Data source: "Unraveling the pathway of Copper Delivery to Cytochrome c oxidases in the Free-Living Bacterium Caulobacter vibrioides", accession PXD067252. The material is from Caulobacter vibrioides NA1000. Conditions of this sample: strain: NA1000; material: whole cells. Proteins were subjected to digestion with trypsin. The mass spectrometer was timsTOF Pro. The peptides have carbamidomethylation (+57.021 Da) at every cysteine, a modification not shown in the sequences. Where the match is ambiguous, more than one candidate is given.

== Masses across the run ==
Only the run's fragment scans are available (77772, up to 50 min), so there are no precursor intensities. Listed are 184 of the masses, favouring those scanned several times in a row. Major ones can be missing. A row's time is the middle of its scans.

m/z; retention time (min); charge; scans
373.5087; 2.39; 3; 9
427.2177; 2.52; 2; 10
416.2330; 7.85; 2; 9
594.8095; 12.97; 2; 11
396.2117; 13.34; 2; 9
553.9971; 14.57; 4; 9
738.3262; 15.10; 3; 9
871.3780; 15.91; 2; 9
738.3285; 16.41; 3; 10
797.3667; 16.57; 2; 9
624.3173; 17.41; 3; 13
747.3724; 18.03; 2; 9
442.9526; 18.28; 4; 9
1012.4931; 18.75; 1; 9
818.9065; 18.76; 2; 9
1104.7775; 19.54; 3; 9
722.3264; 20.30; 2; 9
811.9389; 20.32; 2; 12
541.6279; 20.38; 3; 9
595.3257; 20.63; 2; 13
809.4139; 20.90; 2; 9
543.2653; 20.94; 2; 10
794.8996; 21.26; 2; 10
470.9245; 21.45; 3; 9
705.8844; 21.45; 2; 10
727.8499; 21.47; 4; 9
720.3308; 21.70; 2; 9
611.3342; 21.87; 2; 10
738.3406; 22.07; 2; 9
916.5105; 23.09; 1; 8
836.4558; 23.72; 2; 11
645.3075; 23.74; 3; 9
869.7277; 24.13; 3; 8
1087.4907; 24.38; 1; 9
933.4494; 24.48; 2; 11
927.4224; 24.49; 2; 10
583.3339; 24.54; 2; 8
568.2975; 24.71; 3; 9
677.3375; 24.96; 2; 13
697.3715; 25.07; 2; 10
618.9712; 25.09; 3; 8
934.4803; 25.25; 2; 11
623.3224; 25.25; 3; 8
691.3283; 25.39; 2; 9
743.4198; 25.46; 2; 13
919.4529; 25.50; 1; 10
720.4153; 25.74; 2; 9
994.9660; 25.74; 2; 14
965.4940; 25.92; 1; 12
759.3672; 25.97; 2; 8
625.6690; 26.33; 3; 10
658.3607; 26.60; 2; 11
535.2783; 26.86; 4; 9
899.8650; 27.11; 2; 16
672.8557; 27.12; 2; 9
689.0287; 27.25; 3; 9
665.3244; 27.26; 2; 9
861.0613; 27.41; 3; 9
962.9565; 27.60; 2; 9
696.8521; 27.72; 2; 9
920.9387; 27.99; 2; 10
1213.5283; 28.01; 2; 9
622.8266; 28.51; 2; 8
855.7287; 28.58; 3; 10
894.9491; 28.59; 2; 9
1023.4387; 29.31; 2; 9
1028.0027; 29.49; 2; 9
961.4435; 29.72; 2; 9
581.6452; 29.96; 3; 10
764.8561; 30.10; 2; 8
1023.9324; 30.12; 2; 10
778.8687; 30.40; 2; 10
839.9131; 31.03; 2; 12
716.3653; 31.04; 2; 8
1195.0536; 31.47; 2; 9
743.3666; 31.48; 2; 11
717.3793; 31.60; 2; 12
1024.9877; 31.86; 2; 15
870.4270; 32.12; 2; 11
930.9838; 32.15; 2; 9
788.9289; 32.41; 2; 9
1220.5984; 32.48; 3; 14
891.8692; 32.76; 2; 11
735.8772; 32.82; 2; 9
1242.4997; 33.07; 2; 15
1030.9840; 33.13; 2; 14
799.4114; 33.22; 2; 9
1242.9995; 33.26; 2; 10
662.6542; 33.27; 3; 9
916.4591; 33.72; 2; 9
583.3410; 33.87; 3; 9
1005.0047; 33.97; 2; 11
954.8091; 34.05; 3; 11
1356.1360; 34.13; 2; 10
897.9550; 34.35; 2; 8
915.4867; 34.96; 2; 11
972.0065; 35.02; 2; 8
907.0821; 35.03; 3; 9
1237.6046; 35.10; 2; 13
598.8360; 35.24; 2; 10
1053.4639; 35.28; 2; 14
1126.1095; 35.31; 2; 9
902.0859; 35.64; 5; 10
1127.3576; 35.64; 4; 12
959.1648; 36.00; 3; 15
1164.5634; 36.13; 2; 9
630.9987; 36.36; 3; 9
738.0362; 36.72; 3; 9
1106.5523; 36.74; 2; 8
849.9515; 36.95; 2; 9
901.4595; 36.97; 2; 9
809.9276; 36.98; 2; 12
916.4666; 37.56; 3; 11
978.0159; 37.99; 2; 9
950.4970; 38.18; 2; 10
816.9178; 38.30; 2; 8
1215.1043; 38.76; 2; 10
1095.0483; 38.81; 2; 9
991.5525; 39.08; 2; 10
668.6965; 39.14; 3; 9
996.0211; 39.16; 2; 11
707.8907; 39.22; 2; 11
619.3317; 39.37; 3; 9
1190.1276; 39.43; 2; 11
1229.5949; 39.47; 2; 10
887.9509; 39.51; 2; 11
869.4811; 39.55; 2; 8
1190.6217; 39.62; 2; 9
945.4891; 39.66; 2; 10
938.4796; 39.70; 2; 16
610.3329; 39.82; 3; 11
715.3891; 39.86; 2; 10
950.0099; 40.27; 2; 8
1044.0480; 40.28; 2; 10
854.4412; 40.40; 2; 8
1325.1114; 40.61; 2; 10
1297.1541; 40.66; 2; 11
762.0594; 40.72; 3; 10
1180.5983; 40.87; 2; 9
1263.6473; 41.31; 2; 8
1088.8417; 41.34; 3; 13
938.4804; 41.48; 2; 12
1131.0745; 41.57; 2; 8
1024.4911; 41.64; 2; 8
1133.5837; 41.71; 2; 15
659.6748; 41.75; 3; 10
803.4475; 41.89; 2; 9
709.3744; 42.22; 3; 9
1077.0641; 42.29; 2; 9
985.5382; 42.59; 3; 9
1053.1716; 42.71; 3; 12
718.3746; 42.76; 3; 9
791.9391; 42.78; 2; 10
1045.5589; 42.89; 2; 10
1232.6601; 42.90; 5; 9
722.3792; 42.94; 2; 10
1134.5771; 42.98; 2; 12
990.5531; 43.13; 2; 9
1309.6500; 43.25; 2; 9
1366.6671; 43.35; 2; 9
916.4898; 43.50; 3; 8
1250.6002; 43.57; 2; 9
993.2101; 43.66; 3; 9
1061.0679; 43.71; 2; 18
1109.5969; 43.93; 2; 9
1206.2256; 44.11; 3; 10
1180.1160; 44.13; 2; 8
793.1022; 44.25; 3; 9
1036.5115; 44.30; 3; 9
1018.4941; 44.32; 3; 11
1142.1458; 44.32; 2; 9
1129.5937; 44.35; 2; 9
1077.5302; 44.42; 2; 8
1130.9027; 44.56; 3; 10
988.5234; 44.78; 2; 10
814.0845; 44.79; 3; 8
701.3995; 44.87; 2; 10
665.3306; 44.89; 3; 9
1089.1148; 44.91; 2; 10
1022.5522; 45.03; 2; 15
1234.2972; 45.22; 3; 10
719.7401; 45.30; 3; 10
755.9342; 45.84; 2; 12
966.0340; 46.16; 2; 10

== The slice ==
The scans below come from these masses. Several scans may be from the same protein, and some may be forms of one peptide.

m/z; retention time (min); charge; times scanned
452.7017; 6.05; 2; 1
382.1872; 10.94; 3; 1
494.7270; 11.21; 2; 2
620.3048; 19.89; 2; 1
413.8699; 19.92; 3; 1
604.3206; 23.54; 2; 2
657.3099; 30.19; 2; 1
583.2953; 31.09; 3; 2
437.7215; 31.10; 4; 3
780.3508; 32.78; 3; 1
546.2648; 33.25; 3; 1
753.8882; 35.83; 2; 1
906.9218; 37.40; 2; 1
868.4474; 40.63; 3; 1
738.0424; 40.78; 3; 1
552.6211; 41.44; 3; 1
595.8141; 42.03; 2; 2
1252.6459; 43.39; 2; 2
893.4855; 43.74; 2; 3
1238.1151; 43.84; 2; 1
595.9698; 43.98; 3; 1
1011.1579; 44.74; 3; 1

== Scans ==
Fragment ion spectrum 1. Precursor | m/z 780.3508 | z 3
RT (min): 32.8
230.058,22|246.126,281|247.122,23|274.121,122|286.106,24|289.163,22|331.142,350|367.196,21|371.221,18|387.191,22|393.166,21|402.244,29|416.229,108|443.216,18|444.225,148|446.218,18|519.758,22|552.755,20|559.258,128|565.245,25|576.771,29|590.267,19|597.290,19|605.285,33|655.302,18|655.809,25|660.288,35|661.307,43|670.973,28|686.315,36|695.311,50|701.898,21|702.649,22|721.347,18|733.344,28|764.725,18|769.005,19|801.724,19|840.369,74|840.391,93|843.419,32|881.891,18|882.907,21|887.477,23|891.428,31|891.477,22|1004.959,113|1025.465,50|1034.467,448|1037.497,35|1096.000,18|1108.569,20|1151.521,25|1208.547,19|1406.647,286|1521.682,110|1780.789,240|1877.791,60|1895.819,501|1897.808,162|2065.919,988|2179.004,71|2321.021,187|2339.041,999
Proposed peptide: CIGIDTSADPTGDGHNYYLNR, probability 99%
Annotated peaks: y_2 (289.163), y_3 (402.244), y_9 (1151.521), y_10 (1208.547), y_11²⁺ (655.302), y_12 (1406.647), y_13 (1521.682), y_15²⁺ (840.369), y_16 (1780.789), y_17 (1895.819), y_18²⁺ (1004.959), y_19 (2065.919), y_20 (2179.004), b_2 (274.121), b_3 (331.142), b_4 (444.225), b_5 (559.258), y_12-NH3²⁺ (695.311), y_16-H2O²⁺ (881.891), y_17-H2O (1877.791), a_2 (246.126), precursor (2339.041), int GIDT (387.191), y_11²⁺ isotope (655.809)

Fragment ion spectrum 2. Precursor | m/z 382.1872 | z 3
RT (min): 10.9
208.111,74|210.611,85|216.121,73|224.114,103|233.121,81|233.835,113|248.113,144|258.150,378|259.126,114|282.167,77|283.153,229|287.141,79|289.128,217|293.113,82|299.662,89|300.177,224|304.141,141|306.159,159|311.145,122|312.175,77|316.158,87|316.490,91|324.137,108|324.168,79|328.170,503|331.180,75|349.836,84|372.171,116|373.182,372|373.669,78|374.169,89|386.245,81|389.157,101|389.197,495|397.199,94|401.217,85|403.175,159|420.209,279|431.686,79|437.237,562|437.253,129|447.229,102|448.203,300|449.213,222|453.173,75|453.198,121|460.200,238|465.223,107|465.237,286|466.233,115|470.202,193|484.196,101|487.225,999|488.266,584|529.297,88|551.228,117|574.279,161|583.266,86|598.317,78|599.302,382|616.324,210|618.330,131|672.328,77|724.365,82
Proposed peptide: RGNHQVM[Oxidation]MR, probability 90%; else RGNHQVMM[Oxidation]R, probability 5%
The fragments leave the site open.
Annotated peaks (best match): y_2 (306.159), y_3 (453.198), b_3 (328.170), b_4 (465.237), b_4²⁺ (233.121), b_7²⁺ (420.209), y_2-NH3 (289.128), y_3-CH4SO (389.197), y_4-CH4SO (488.266), y_5-CH4SO (616.324), b_3-NH3 (311.145), b_4-H2O (447.229), b_4-NH3 (448.203), b_4-H2O²⁺ (224.114), a_3 (300.177), a_4 (437.237)

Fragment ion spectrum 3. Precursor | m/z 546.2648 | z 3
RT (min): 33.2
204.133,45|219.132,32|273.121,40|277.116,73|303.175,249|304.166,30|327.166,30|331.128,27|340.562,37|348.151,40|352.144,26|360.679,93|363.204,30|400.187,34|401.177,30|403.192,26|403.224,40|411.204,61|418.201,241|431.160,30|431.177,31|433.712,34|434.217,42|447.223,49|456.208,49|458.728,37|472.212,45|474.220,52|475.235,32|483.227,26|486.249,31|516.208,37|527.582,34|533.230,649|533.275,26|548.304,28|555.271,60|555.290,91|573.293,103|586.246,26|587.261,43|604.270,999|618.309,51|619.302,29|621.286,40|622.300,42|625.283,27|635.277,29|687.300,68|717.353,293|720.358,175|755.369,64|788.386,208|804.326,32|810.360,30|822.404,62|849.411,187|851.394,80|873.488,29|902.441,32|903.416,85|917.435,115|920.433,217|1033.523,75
Proposed peptide: SKEEVFEALADDGAR, probability 99%
Annotated peaks: y_3 (303.175), y_4 (418.201), y_5 (533.230), y_6 (604.270), y_7 (717.353), y_8 (788.386), y_9 (917.435), b_4 (474.220), b_5 (573.293), b_6 (720.358), b_6²⁺ (360.679), b_7 (849.411), b_8 (920.433), b_9 (1033.523), y_4-H2O (400.187), y_4-NH3 (401.177), y_5-NH3 (516.208), b_3-H2O (327.166), b_4-H2O (456.208), b_5-H2O (555.271), b_8-H2O (902.441), b_8-NH3 (903.416), int FE (277.116), int VFEA (447.223)

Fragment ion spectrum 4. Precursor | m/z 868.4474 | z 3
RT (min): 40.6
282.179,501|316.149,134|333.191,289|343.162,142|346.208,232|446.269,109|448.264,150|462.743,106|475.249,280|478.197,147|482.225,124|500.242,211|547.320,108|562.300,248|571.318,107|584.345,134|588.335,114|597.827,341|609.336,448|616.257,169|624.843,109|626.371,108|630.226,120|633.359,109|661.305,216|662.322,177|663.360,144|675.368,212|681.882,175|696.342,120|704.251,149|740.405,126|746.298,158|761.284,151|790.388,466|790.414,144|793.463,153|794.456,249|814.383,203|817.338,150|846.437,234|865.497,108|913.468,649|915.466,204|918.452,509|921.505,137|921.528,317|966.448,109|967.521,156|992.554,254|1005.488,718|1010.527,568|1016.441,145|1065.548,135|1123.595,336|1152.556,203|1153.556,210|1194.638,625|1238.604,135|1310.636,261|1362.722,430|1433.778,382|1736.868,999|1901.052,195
Proposed peptide: KEEALQDVPIAVSAFSQDSLEAQK, probability 99%
Annotated peaks: y_3 (346.208), y_4 (475.249), y_5 (588.335), y_6 (675.368), y_7 (790.388), y_8 (918.452), y_9 (1005.488), y_10 (1152.556), y_12 (1310.636), b_5 (571.318), b_7 (814.383), b_8 (913.468), b_9 (1010.527), b_10 (1123.595), b_10²⁺ (562.300), b_11 (1194.638), b_11²⁺ (597.827), y_13-H2O²⁺ (696.342), b_13-H2O (1362.722), b_14-H2O (1433.778), int DSL (316.149), int QDV (343.162), int FSQD (478.197), y_10 isotope (1153.556)
Apparently also in the isolation window: IGEAEDMAGAAIYLASR (2+, m/z 869.43): y_3 (333.191), y_4 (446.269), y_5 (609.336), b_7 (746.298), b_8 (817.338), y_10 (992.554), b_11 (1016.441)

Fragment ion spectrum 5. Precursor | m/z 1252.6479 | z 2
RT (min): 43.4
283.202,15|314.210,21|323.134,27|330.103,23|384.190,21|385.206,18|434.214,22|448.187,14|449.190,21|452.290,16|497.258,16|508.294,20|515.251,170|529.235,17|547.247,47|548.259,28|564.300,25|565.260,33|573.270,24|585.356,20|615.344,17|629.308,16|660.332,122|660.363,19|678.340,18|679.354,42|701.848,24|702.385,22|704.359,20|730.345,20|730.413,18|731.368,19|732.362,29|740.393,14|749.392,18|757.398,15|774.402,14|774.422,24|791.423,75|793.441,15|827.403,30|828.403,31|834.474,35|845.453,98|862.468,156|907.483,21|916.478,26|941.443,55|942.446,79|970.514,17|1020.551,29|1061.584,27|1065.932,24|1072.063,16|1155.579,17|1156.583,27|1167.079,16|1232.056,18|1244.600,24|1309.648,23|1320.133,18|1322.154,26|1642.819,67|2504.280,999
Proposed peptide: NYSTVLLAPGYGLTLNPTNPDQR, probability 90%
Annotated peaks: y_4 (515.251), y_5 (629.308), y_6 (730.345), y_7 (827.403), y_8 (941.443), y_10 (1155.579), y_15 (1642.819), y_18²⁺ (970.514), b_5 (565.260), b_6 (678.340), b_7 (791.423), b_8 (862.468), y_20-H2O²⁺ (1061.584), b_4-H2O (448.187), b_5-H2O (547.247), b_6-H2O (660.332), b_7-NH3 (774.402), b_8-NH3 (845.453), a_8 (834.474), precursor (2504.280), int TVL (314.210), y_7 isotope (828.403)

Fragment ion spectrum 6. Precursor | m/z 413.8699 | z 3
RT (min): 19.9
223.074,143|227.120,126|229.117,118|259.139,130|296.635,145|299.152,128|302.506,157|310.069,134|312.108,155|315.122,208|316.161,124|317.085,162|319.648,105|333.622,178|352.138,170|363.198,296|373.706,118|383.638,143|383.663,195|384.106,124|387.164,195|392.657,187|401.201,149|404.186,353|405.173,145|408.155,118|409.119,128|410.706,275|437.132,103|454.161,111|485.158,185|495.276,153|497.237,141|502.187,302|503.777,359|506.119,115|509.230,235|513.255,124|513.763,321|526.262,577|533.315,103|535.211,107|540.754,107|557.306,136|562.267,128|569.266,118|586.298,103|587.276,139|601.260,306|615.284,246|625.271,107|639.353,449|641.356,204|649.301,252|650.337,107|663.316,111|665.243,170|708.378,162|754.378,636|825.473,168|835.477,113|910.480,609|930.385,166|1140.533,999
Proposed peptide: VDDRDLYSTR, probability 99%
Annotated peaks: y_3 (363.198), y_4 (526.262), y_5 (639.353), y_6 (754.378), y_7 (910.480), y_8²⁺ (513.255), y_9 (1140.533), b_5 (601.260), y_2-NH3 (259.139), y_4-NH3 (509.230), int DDR (387.164)

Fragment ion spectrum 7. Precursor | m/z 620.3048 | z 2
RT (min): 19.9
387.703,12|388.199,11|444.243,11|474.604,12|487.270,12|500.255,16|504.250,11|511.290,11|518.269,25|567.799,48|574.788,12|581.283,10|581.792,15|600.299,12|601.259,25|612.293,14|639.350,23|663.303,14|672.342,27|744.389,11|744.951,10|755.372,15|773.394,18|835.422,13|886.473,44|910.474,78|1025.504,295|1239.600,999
The same neutral mass as scan 6, at another charge and at about the same time. Shared peaks include that scan's b_5, y_5 and y_7.
Proposed peptide: VDDRDLYSTR, probability 90%
Annotated peaks: y_5 (639.350), y_7 (910.474), y_8 (1025.504), b_5 (601.259), y_8-H2O²⁺ (504.250), precursor (1239.600)

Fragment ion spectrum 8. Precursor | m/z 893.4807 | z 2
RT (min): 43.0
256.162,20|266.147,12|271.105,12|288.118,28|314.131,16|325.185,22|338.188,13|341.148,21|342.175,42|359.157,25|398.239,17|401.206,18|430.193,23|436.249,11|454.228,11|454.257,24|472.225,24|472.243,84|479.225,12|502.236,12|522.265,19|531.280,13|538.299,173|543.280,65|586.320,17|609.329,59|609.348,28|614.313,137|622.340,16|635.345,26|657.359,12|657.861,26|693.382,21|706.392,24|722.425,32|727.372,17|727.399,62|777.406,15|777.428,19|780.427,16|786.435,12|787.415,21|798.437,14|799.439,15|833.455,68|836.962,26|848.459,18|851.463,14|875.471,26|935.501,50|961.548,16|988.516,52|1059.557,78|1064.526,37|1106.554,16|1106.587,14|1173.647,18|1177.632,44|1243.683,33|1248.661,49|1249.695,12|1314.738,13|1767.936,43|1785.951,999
Proposed peptide: DTAIAAALAHELAPVSVH, probability 99%
Annotated peaks: y_3 (342.175), y_5 (538.299), y_6 (609.329), y_7 (722.425), y_8 (851.463), y_9 (988.516), y_10 (1059.557), y_12 (1243.683), y_12²⁺ (622.340), y_13 (1314.738), y_13²⁺ (657.861), y_14²⁺ (693.382), b_3 (288.118), b_4 (401.206), b_5 (472.243), b_6 (543.280), b_7 (614.313), b_8 (727.399), b_9 (798.437), b_10 (935.501), b_11 (1064.526), b_12 (1177.632), b_13 (1248.661), y_8-H2O (833.455), b_5-H2O (454.228), b_9-H2O (780.427), a_7 (586.320), precursor (1785.951), b_9 isotope (799.439)

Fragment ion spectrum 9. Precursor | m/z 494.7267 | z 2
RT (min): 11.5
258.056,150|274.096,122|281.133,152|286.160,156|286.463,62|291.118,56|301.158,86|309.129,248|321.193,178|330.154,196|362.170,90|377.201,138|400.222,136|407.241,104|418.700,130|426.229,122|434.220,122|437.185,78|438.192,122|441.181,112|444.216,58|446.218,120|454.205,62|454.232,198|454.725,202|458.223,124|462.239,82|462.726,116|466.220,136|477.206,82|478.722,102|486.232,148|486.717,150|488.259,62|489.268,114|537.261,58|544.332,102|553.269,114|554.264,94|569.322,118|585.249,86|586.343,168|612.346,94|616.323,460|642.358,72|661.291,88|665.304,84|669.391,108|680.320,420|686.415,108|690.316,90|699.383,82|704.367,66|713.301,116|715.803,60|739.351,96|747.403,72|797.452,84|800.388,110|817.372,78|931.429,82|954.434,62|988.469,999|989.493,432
Proposed peptide: GNHQVM[Oxidation]MR, probability 55%; else GNHQVMM[Oxidation]R, probability 30%
The fragments leave the site open.
Annotated peaks (best match): y_5 (680.320), y_6 (817.372), y_7 (931.429), y_7²⁺ (466.220), b_3 (309.129), b_4 (437.185), y_4-CH4SO (488.259), y_5-CH4SO (616.323), b_3-H2O (291.118), a_3 (281.133), precursor-CH4SO²⁺ (462.726)

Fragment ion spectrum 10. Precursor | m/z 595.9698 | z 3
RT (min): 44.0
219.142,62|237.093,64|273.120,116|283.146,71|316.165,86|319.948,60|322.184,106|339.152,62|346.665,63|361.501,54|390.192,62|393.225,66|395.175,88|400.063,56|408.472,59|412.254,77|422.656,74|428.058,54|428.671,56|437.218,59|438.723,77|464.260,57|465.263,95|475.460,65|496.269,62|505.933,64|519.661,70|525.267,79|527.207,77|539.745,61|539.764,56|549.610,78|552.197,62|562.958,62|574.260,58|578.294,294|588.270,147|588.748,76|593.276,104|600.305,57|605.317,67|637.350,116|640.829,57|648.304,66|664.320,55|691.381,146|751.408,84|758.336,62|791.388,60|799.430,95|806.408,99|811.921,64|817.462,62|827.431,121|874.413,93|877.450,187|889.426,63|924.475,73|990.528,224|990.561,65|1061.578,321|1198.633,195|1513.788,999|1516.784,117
Proposed peptide: NGTPFAHALADLNAAFR, probability 99%
Annotated peaks: y_2 (322.184), y_3 (393.225), y_4 (464.260), y_5 (578.294), y_6 (691.381), y_7 (806.408), y_8 (877.450), y_9 (990.528), y_10 (1061.578), y_11 (1198.633), y_14 (1513.788), b_3 (273.120), b_6 (588.270), y_16-H2O²⁺ (827.431), b_11-NH3²⁺ (539.745), int PFA (316.165)

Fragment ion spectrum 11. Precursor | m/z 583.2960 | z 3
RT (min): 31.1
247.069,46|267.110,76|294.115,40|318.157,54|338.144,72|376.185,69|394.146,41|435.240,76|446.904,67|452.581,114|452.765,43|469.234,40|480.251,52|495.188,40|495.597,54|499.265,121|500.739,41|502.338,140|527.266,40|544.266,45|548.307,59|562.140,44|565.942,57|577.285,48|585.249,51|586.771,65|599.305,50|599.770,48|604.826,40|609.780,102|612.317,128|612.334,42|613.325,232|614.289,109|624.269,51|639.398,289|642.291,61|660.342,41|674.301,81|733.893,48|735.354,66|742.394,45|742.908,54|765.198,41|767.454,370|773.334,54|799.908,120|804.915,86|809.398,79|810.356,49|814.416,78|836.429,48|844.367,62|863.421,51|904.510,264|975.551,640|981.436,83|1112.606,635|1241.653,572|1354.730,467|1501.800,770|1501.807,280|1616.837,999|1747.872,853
Proposed peptide: MDFLEHAHQHTLIR, probability 99%
Annotated peaks: y_4 (502.338), y_5 (639.398), y_6 (767.454), y_7 (904.510), y_7²⁺ (452.765), y_8 (975.551), y_9 (1112.606), y_10 (1241.653), y_11 (1354.730), y_12 (1501.800), y_13 (1616.837), b_3 (394.146), b_6 (773.334), b_7 (844.367), b_8 (981.436), b_11²⁺ (674.301), y_10-H2O²⁺ (612.317), y_12-H2O²⁺ (742.394), y_13-H2O²⁺ (799.908), precursor-H2O³⁺ (577.285), precursor (1747.872), int EH (267.110), int DFL (376.185), int FLEH (527.266)

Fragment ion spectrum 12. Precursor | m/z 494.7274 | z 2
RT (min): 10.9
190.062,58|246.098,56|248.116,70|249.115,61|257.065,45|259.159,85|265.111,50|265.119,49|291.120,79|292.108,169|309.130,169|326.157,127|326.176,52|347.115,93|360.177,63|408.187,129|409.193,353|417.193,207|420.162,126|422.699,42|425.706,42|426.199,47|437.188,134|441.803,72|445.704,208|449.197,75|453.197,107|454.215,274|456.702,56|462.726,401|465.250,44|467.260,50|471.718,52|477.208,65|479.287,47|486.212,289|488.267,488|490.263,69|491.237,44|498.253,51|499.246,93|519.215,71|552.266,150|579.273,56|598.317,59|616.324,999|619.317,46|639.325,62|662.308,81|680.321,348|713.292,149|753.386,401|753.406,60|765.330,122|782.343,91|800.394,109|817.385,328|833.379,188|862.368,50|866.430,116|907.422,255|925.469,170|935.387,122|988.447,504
Proposed peptide: GNHQVM[Oxidation]MR, probability 55%; else GNHQVMM[Oxidation]R, probability 45%
The fragments leave the site open.
Annotated peaks (best match): y_3 (453.197), y_4 (552.266), y_5 (680.321), y_6 (817.385), y_6²⁺ (409.193), b_3 (309.130), b_4 (437.188), y_4-CH4SO (488.267), y_5-CH4SO (616.324), y_6-CH4SO (753.386), b_3-H2O (291.120), b_3-NH3 (292.108), b_4-NH3 (420.162), precursor-CH4SO²⁺ (462.726), precursor-NH3²⁺ (486.212), precursor (988.447)

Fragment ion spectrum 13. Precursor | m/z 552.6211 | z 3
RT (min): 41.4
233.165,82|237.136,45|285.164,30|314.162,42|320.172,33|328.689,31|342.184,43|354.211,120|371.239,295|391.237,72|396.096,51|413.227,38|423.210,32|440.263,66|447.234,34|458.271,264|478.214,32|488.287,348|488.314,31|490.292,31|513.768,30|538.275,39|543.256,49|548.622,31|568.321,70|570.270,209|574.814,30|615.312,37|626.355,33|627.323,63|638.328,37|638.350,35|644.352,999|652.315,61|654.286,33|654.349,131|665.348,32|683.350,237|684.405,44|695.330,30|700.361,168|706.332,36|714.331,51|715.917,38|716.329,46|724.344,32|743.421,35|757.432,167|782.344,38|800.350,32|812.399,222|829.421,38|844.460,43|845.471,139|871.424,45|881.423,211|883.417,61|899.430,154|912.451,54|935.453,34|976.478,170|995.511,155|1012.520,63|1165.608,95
Proposed peptide: VHGFELESIWSPVR, probability 99%
Annotated peaks: y_3 (371.239), y_4 (458.271), y_5 (644.352), y_6 (757.432), y_7 (844.460), b_2 (237.136), b_5 (570.270), b_6 (683.350), b_6²⁺ (342.184), b_7 (812.399), b_8 (899.430), b_9 (1012.520), y_3-NH3 (354.211), y_4-H2O (440.263), y_5-NH3 (627.323), y_5-NH3²⁺ (314.162), b_4-H2O (423.210), b_6-H2O (665.348), b_8-H2O (881.423)

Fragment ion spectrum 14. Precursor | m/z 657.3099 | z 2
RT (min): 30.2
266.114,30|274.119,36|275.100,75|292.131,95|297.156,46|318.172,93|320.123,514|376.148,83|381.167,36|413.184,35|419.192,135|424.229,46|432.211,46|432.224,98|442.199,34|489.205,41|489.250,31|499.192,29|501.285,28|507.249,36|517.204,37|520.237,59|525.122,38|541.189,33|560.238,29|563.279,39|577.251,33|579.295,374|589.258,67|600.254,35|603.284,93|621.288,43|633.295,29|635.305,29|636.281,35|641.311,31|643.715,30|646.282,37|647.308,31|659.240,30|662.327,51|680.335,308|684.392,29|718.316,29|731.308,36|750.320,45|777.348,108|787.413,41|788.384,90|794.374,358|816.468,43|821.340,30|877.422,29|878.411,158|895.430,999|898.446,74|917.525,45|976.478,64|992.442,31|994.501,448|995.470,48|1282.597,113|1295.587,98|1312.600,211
Proposed peptide: DGFVTNTFNGNK, probability 99%
Annotated peaks: y_3 (318.172), y_4 (432.224), y_5 (579.295), y_6 (680.335), y_7 (794.374), y_8 (895.430), y_9 (994.501), b_3 (320.123), b_4 (419.192), b_5 (520.237), y_6-H2O (662.327), y_7-NH3 (777.348), y_8-H2O (877.422), y_8-NH3 (878.411), y_9-H2O (976.478), b_7-NH3 (718.316), a_3 (292.131)

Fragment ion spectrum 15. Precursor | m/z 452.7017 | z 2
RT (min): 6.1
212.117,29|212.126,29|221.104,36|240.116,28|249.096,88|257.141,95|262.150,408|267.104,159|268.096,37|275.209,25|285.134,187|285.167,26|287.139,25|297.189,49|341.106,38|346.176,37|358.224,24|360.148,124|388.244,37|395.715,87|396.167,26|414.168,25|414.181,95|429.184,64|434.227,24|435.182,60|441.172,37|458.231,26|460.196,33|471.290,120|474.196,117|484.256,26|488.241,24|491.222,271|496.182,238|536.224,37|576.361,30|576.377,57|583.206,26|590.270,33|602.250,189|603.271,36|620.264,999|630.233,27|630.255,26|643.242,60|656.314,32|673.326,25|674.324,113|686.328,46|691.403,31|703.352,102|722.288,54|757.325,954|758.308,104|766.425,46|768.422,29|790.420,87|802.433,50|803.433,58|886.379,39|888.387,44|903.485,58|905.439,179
Proposed peptide: FHENDSR, probability 98%
Annotated peaks: y_2 (262.150), y_4 (491.222), y_5 (620.264), y_6 (757.325), b_2 (285.134), b_3 (414.181), b_5 (643.242), y_3-NH3 (360.148), y_4-NH3 (474.196), y_5-H2O (602.250), b_3-H2O (396.167), a_2 (257.141), int HEND (496.182)

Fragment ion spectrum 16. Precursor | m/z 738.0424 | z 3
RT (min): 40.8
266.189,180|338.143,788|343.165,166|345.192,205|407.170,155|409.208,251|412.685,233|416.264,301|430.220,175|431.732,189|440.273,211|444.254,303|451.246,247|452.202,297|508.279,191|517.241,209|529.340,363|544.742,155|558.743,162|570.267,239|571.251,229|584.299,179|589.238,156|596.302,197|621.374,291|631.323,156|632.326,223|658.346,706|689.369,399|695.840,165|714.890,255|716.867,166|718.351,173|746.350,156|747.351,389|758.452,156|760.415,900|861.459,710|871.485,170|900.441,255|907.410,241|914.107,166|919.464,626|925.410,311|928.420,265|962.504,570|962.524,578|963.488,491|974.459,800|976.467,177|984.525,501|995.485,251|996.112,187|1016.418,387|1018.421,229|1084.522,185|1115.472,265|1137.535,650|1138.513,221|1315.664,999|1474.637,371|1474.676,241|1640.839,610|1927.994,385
Proposed peptide: EHAPPVDLDYLTTACIAVAR, probability 99%
Annotated peaks: y_4 (416.264), y_5 (529.340), y_6 (689.369), y_6²⁺ (345.192), y_7 (760.415), y_8 (861.459), y_9 (962.504), b_3 (338.143), b_6 (631.323), b_7 (746.350), b_8²⁺ (430.220), b_9 (974.459), b_10 (1137.535), y_18-H2O (1927.994), a_7 (718.351), int PPVD (409.208)

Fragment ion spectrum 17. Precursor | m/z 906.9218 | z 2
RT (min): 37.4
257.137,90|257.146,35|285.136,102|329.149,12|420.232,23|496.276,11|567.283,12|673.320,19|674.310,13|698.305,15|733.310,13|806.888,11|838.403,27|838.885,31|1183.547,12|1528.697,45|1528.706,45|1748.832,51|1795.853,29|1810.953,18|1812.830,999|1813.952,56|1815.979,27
Proposed peptide: HFPTGEVM[Oxidation]SIYDAAMK, probability 85%
Annotated peaks: y_4 (420.232), y_6 (698.305), y_14 (1528.706), y_15²⁺ (838.403), b_2 (285.136), a_2 (257.137), precursor (1812.830)

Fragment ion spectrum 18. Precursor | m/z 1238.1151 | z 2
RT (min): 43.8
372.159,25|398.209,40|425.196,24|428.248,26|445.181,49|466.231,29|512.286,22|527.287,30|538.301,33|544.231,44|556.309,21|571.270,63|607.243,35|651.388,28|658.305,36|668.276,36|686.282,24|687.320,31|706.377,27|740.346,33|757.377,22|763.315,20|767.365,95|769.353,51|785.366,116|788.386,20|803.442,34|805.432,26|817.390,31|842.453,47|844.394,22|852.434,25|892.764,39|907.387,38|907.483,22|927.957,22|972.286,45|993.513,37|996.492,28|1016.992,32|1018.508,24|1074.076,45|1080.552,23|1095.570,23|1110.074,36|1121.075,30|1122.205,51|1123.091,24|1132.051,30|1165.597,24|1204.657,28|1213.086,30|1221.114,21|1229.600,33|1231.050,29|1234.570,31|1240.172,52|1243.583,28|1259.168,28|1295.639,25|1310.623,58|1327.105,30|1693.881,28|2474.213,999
Proposed peptide: EEALQDVPIAVSAFSQDSLEAQK, probability 60%
Annotated peaks: y_12 (1310.623), b_5 (571.270), b_7 (785.366), b_11 (1165.597), b_4-H2O (425.196), b_6-H2O (668.276), b_7-H2O (767.365), a_7 (757.377), precursor-NH3²⁺ (1229.600)

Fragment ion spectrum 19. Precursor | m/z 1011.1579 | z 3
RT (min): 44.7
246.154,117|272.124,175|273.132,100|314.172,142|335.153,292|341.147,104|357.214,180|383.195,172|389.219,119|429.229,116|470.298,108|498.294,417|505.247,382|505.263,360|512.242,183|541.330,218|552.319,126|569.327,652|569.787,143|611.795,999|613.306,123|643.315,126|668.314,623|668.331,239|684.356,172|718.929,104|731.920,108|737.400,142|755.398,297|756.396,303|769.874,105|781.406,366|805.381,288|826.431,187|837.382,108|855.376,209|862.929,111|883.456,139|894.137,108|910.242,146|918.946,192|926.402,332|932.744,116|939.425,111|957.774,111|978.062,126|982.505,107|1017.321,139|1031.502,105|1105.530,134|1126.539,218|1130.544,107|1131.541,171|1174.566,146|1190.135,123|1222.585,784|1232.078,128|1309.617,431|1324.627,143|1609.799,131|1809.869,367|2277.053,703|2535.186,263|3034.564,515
Proposed peptide: AAEILADAPEGVEDLDLSPDQTLYAVCR, probability 90%
Annotated peaks: y_2 (335.153), y_4 (505.247), y_5 (668.314), y_6 (781.406), y_10 (1222.585), y_10²⁺ (611.795), y_11 (1309.617), y_20 (2277.053), y_21²⁺ (1174.566), y_22²⁺ (1232.078), b_3 (272.124), b_5 (498.294), b_6 (569.327), b_7 (684.356), b_8 (755.398), b_18 (1809.869), y_16-NH3²⁺ (939.425), y_20-NH3²⁺ (1130.544), a_5 (470.298), a_6 (541.330), int AEI (314.172), int PDQ (341.147)

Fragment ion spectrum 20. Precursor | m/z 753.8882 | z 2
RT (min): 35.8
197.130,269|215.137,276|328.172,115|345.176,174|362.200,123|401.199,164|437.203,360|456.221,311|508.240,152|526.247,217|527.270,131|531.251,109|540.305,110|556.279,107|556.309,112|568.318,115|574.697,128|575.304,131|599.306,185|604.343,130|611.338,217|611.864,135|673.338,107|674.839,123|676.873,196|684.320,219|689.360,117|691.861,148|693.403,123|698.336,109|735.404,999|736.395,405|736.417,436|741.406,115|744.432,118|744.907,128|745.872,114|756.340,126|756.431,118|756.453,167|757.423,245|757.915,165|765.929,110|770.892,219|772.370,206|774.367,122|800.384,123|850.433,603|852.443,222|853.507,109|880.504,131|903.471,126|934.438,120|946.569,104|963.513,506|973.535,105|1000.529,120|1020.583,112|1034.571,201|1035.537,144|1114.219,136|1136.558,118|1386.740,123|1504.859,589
Proposed peptide: EIETALDPIYQSK, probability 99%
Annotated peaks: y_3 (362.200), y_6 (735.404), y_7 (850.433), y_8 (963.513), y_9 (1034.571), y_12²⁺ (689.360), b_7 (772.370), y_3-NH3 (345.176), y_4-NH3 (508.240), b_5-H2O (526.247), a_2 (215.137)

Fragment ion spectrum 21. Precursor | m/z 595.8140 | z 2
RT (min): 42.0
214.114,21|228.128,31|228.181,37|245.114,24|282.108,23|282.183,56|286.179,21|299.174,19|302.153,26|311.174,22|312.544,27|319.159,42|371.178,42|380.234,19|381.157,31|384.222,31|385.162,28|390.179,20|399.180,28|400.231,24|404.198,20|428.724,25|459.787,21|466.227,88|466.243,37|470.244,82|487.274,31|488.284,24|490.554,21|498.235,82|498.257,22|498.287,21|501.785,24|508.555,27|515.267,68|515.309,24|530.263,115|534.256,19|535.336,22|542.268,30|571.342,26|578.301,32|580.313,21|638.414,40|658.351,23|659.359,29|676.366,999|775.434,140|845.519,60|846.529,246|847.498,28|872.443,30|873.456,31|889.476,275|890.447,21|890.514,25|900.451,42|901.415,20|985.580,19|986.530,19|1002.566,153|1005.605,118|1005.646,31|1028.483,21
Proposed peptide: GMLNVPIFGDK, probability 99%
Annotated peaks: y_3 (319.159), y_4 (466.227), y_6 (676.366), y_7 (775.434), y_8 (889.476), y_9 (1002.566), y_9²⁺ (501.785), b_3 (302.153), b_5 (515.267), y_2-NH3 (245.114), y_6-H2O (658.351), y_8-NH3 (872.443), b_5-NH3 (498.235), int NVP (311.174), int PIFGD (530.263)

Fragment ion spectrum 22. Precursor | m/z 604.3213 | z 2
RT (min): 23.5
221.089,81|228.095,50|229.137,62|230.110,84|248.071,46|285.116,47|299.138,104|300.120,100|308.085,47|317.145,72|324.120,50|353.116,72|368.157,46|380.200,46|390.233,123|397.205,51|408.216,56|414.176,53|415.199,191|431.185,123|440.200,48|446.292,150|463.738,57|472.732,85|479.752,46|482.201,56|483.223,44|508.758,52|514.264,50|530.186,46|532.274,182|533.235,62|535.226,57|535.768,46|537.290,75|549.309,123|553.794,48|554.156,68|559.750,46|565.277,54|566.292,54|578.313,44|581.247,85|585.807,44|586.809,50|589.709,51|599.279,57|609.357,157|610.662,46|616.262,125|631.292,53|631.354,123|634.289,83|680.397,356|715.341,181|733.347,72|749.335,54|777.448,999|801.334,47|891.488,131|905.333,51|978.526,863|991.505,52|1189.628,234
Proposed peptide: TQSNPAYTVVK, probability 99%
Annotated peaks: y_4 (446.292), y_5 (609.357), y_6 (680.397), y_7 (777.448), y_8 (891.488), y_9 (978.526), y_10²⁺ (553.794), b_2 (230.110), b_3 (317.145), b_4 (431.185), b_6 (599.279), b_3-H2O (299.138), b_3-NH3 (300.120), int PAYTV (532.274)

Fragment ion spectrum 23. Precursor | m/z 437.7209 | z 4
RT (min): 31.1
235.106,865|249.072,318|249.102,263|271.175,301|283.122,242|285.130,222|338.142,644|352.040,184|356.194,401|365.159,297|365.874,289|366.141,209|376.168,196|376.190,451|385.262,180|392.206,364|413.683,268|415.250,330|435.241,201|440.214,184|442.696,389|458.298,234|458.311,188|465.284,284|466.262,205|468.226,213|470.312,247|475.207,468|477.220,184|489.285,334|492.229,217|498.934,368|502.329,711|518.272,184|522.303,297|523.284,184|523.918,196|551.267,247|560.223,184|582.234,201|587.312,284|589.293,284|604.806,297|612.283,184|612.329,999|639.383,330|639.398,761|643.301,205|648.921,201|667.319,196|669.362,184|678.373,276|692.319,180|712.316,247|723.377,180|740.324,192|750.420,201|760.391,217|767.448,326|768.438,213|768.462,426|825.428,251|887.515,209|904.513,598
The same neutral mass as scan 11, at another charge and at about the same time. The peaks in common include scan 11's y_4, y_5, y_6 and y_7.
Proposed peptide: MDFLEHAHQHTLIR, probability 90%
Annotated peaks: y_4 (502.329), y_5 (639.398), y_6 (767.448), y_7 (904.513), y_2-NH3 (271.175), y_6-NH3 (750.420), y_10-H2O²⁺ (612.329), y_11-NH3²⁺ (669.362), b_7-H2O²⁺ (413.683), int HTLI (465.284), int EHAH (475.207)

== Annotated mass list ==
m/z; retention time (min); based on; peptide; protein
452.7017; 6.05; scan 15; FHENDSR; TonB-dependent receptor (A0A0H3CCQ2)
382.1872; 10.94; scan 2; RGNHQVM[Oxidation]MR (site uncertain); acnA
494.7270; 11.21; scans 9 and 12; GNHQVM[Oxidation]MR (site uncertain); acnA
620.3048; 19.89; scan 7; VDDRDLYSTR; TonB-dependent receptor (A0A0H3CCQ2)
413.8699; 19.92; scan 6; VDDRDLYSTR; TonB-dependent receptor (A0A0H3CCQ2)
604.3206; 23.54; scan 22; TQSNPAYTVVK; TonB-dependent receptor (A0A0H3CCQ2)
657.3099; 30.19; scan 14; DGFVTNTFNGNK; TonB-dependent receptor (A0A0H3CCQ2)
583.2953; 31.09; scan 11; MDFLEHAHQHTLIR; MCP-signal associated domain protein (A0A0H3CB44)
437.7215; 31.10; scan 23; MDFLEHAHQHTLIR; MCP-signal associated domain protein (A0A0H3CB44)
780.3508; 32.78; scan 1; CIGIDTSADPTGDGHNYYLNR; TonB-dependent receptor (A0A0H3CCQ2)
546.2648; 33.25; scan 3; SKEEVFEALADDGAR; TetR-family transcriptional regulator (A0A0H3C7V1)
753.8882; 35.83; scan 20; EIETALDPIYQSK; TonB-dependent receptor (A0A0H3CCQ2)
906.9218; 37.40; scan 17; HFPTGEVM[Oxidation]SIYDAAMK; acnA
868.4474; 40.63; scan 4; KEEALQDVPIAVSAFSQDSLEAQK; TonB-dependent receptor (A0A0H3CCQ2)
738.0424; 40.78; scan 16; EHAPPVDLDYLTTACIAVAR; TetR-family transcriptional regulator (A0A0H3C7V1)
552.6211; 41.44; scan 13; VHGFELESIWSPVR; TonB-dependent receptor (A0A0H3CCQ2)
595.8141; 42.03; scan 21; GMLNVPIFGDK; TonB-dependent receptor (A0A0H3CCQ2)
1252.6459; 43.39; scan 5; NYSTVLLAPGYGLTLNPTNPDQR; TonB-dependent receptor (A0A0H3CCQ2)
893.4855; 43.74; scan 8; DTAIAAALAHELAPVSVH; DUF1150 domain-containing protein (A0A0H3CFQ2)
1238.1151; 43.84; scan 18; EEALQDVPIAVSAFSQDSLEAQK (uncertain); TonB-dependent receptor (A0A0H3CCQ2), if the peptide is right
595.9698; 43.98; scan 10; NGTPFAHALADLNAAFR; MCP-signal associated domain protein (A0A0H3CB44)
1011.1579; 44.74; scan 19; AAEILADAPEGVEDLDLSPDQTLYAVCR; DUF1150 domain-containing protein (A0A0H3CFQ2)

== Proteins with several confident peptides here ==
- Scans 1, 4, 5, 6, 7, 13, 14, 15, 20, 21 and 22: 10 peptides of TonB-dependent receptor (CCNA_03263, A0A0H3CCQ2). These scans cover residues 46-69, 188-198, 211-232, 252-258, 338-350, 492-512, 551-573, 681-694 and 722-732 of its 937 residues. Scan 18 may belong here too.
- Scans 2, 9, 12 and 17: 3 peptides of Aconitate hydratase (acnA, A0A0H3CE29). These scans cover residues 712-720 and 743-758 of its 895 residues.
- Scans 3 and 16: 2 peptides of TetR-family transcriptional regulator (CCNA_00811, A0A0H3C7V1). These scans cover residues 68-82 and 157-176 of its 211 residues.
- Scans 8 and 19: 2 peptides of DUF1150 domain-containing protein (CCNA_03707, A0A0H3CFQ2). These scans cover residues 32-59 and 72-89 of its 89 residues.
- Scans 10, 11 and 23: 2 peptides of MCP-signal associated domain protein (CCNA_02976, A0A0H3CB44). These scans cover residues 1-14 and 93-109 of its 119 residues.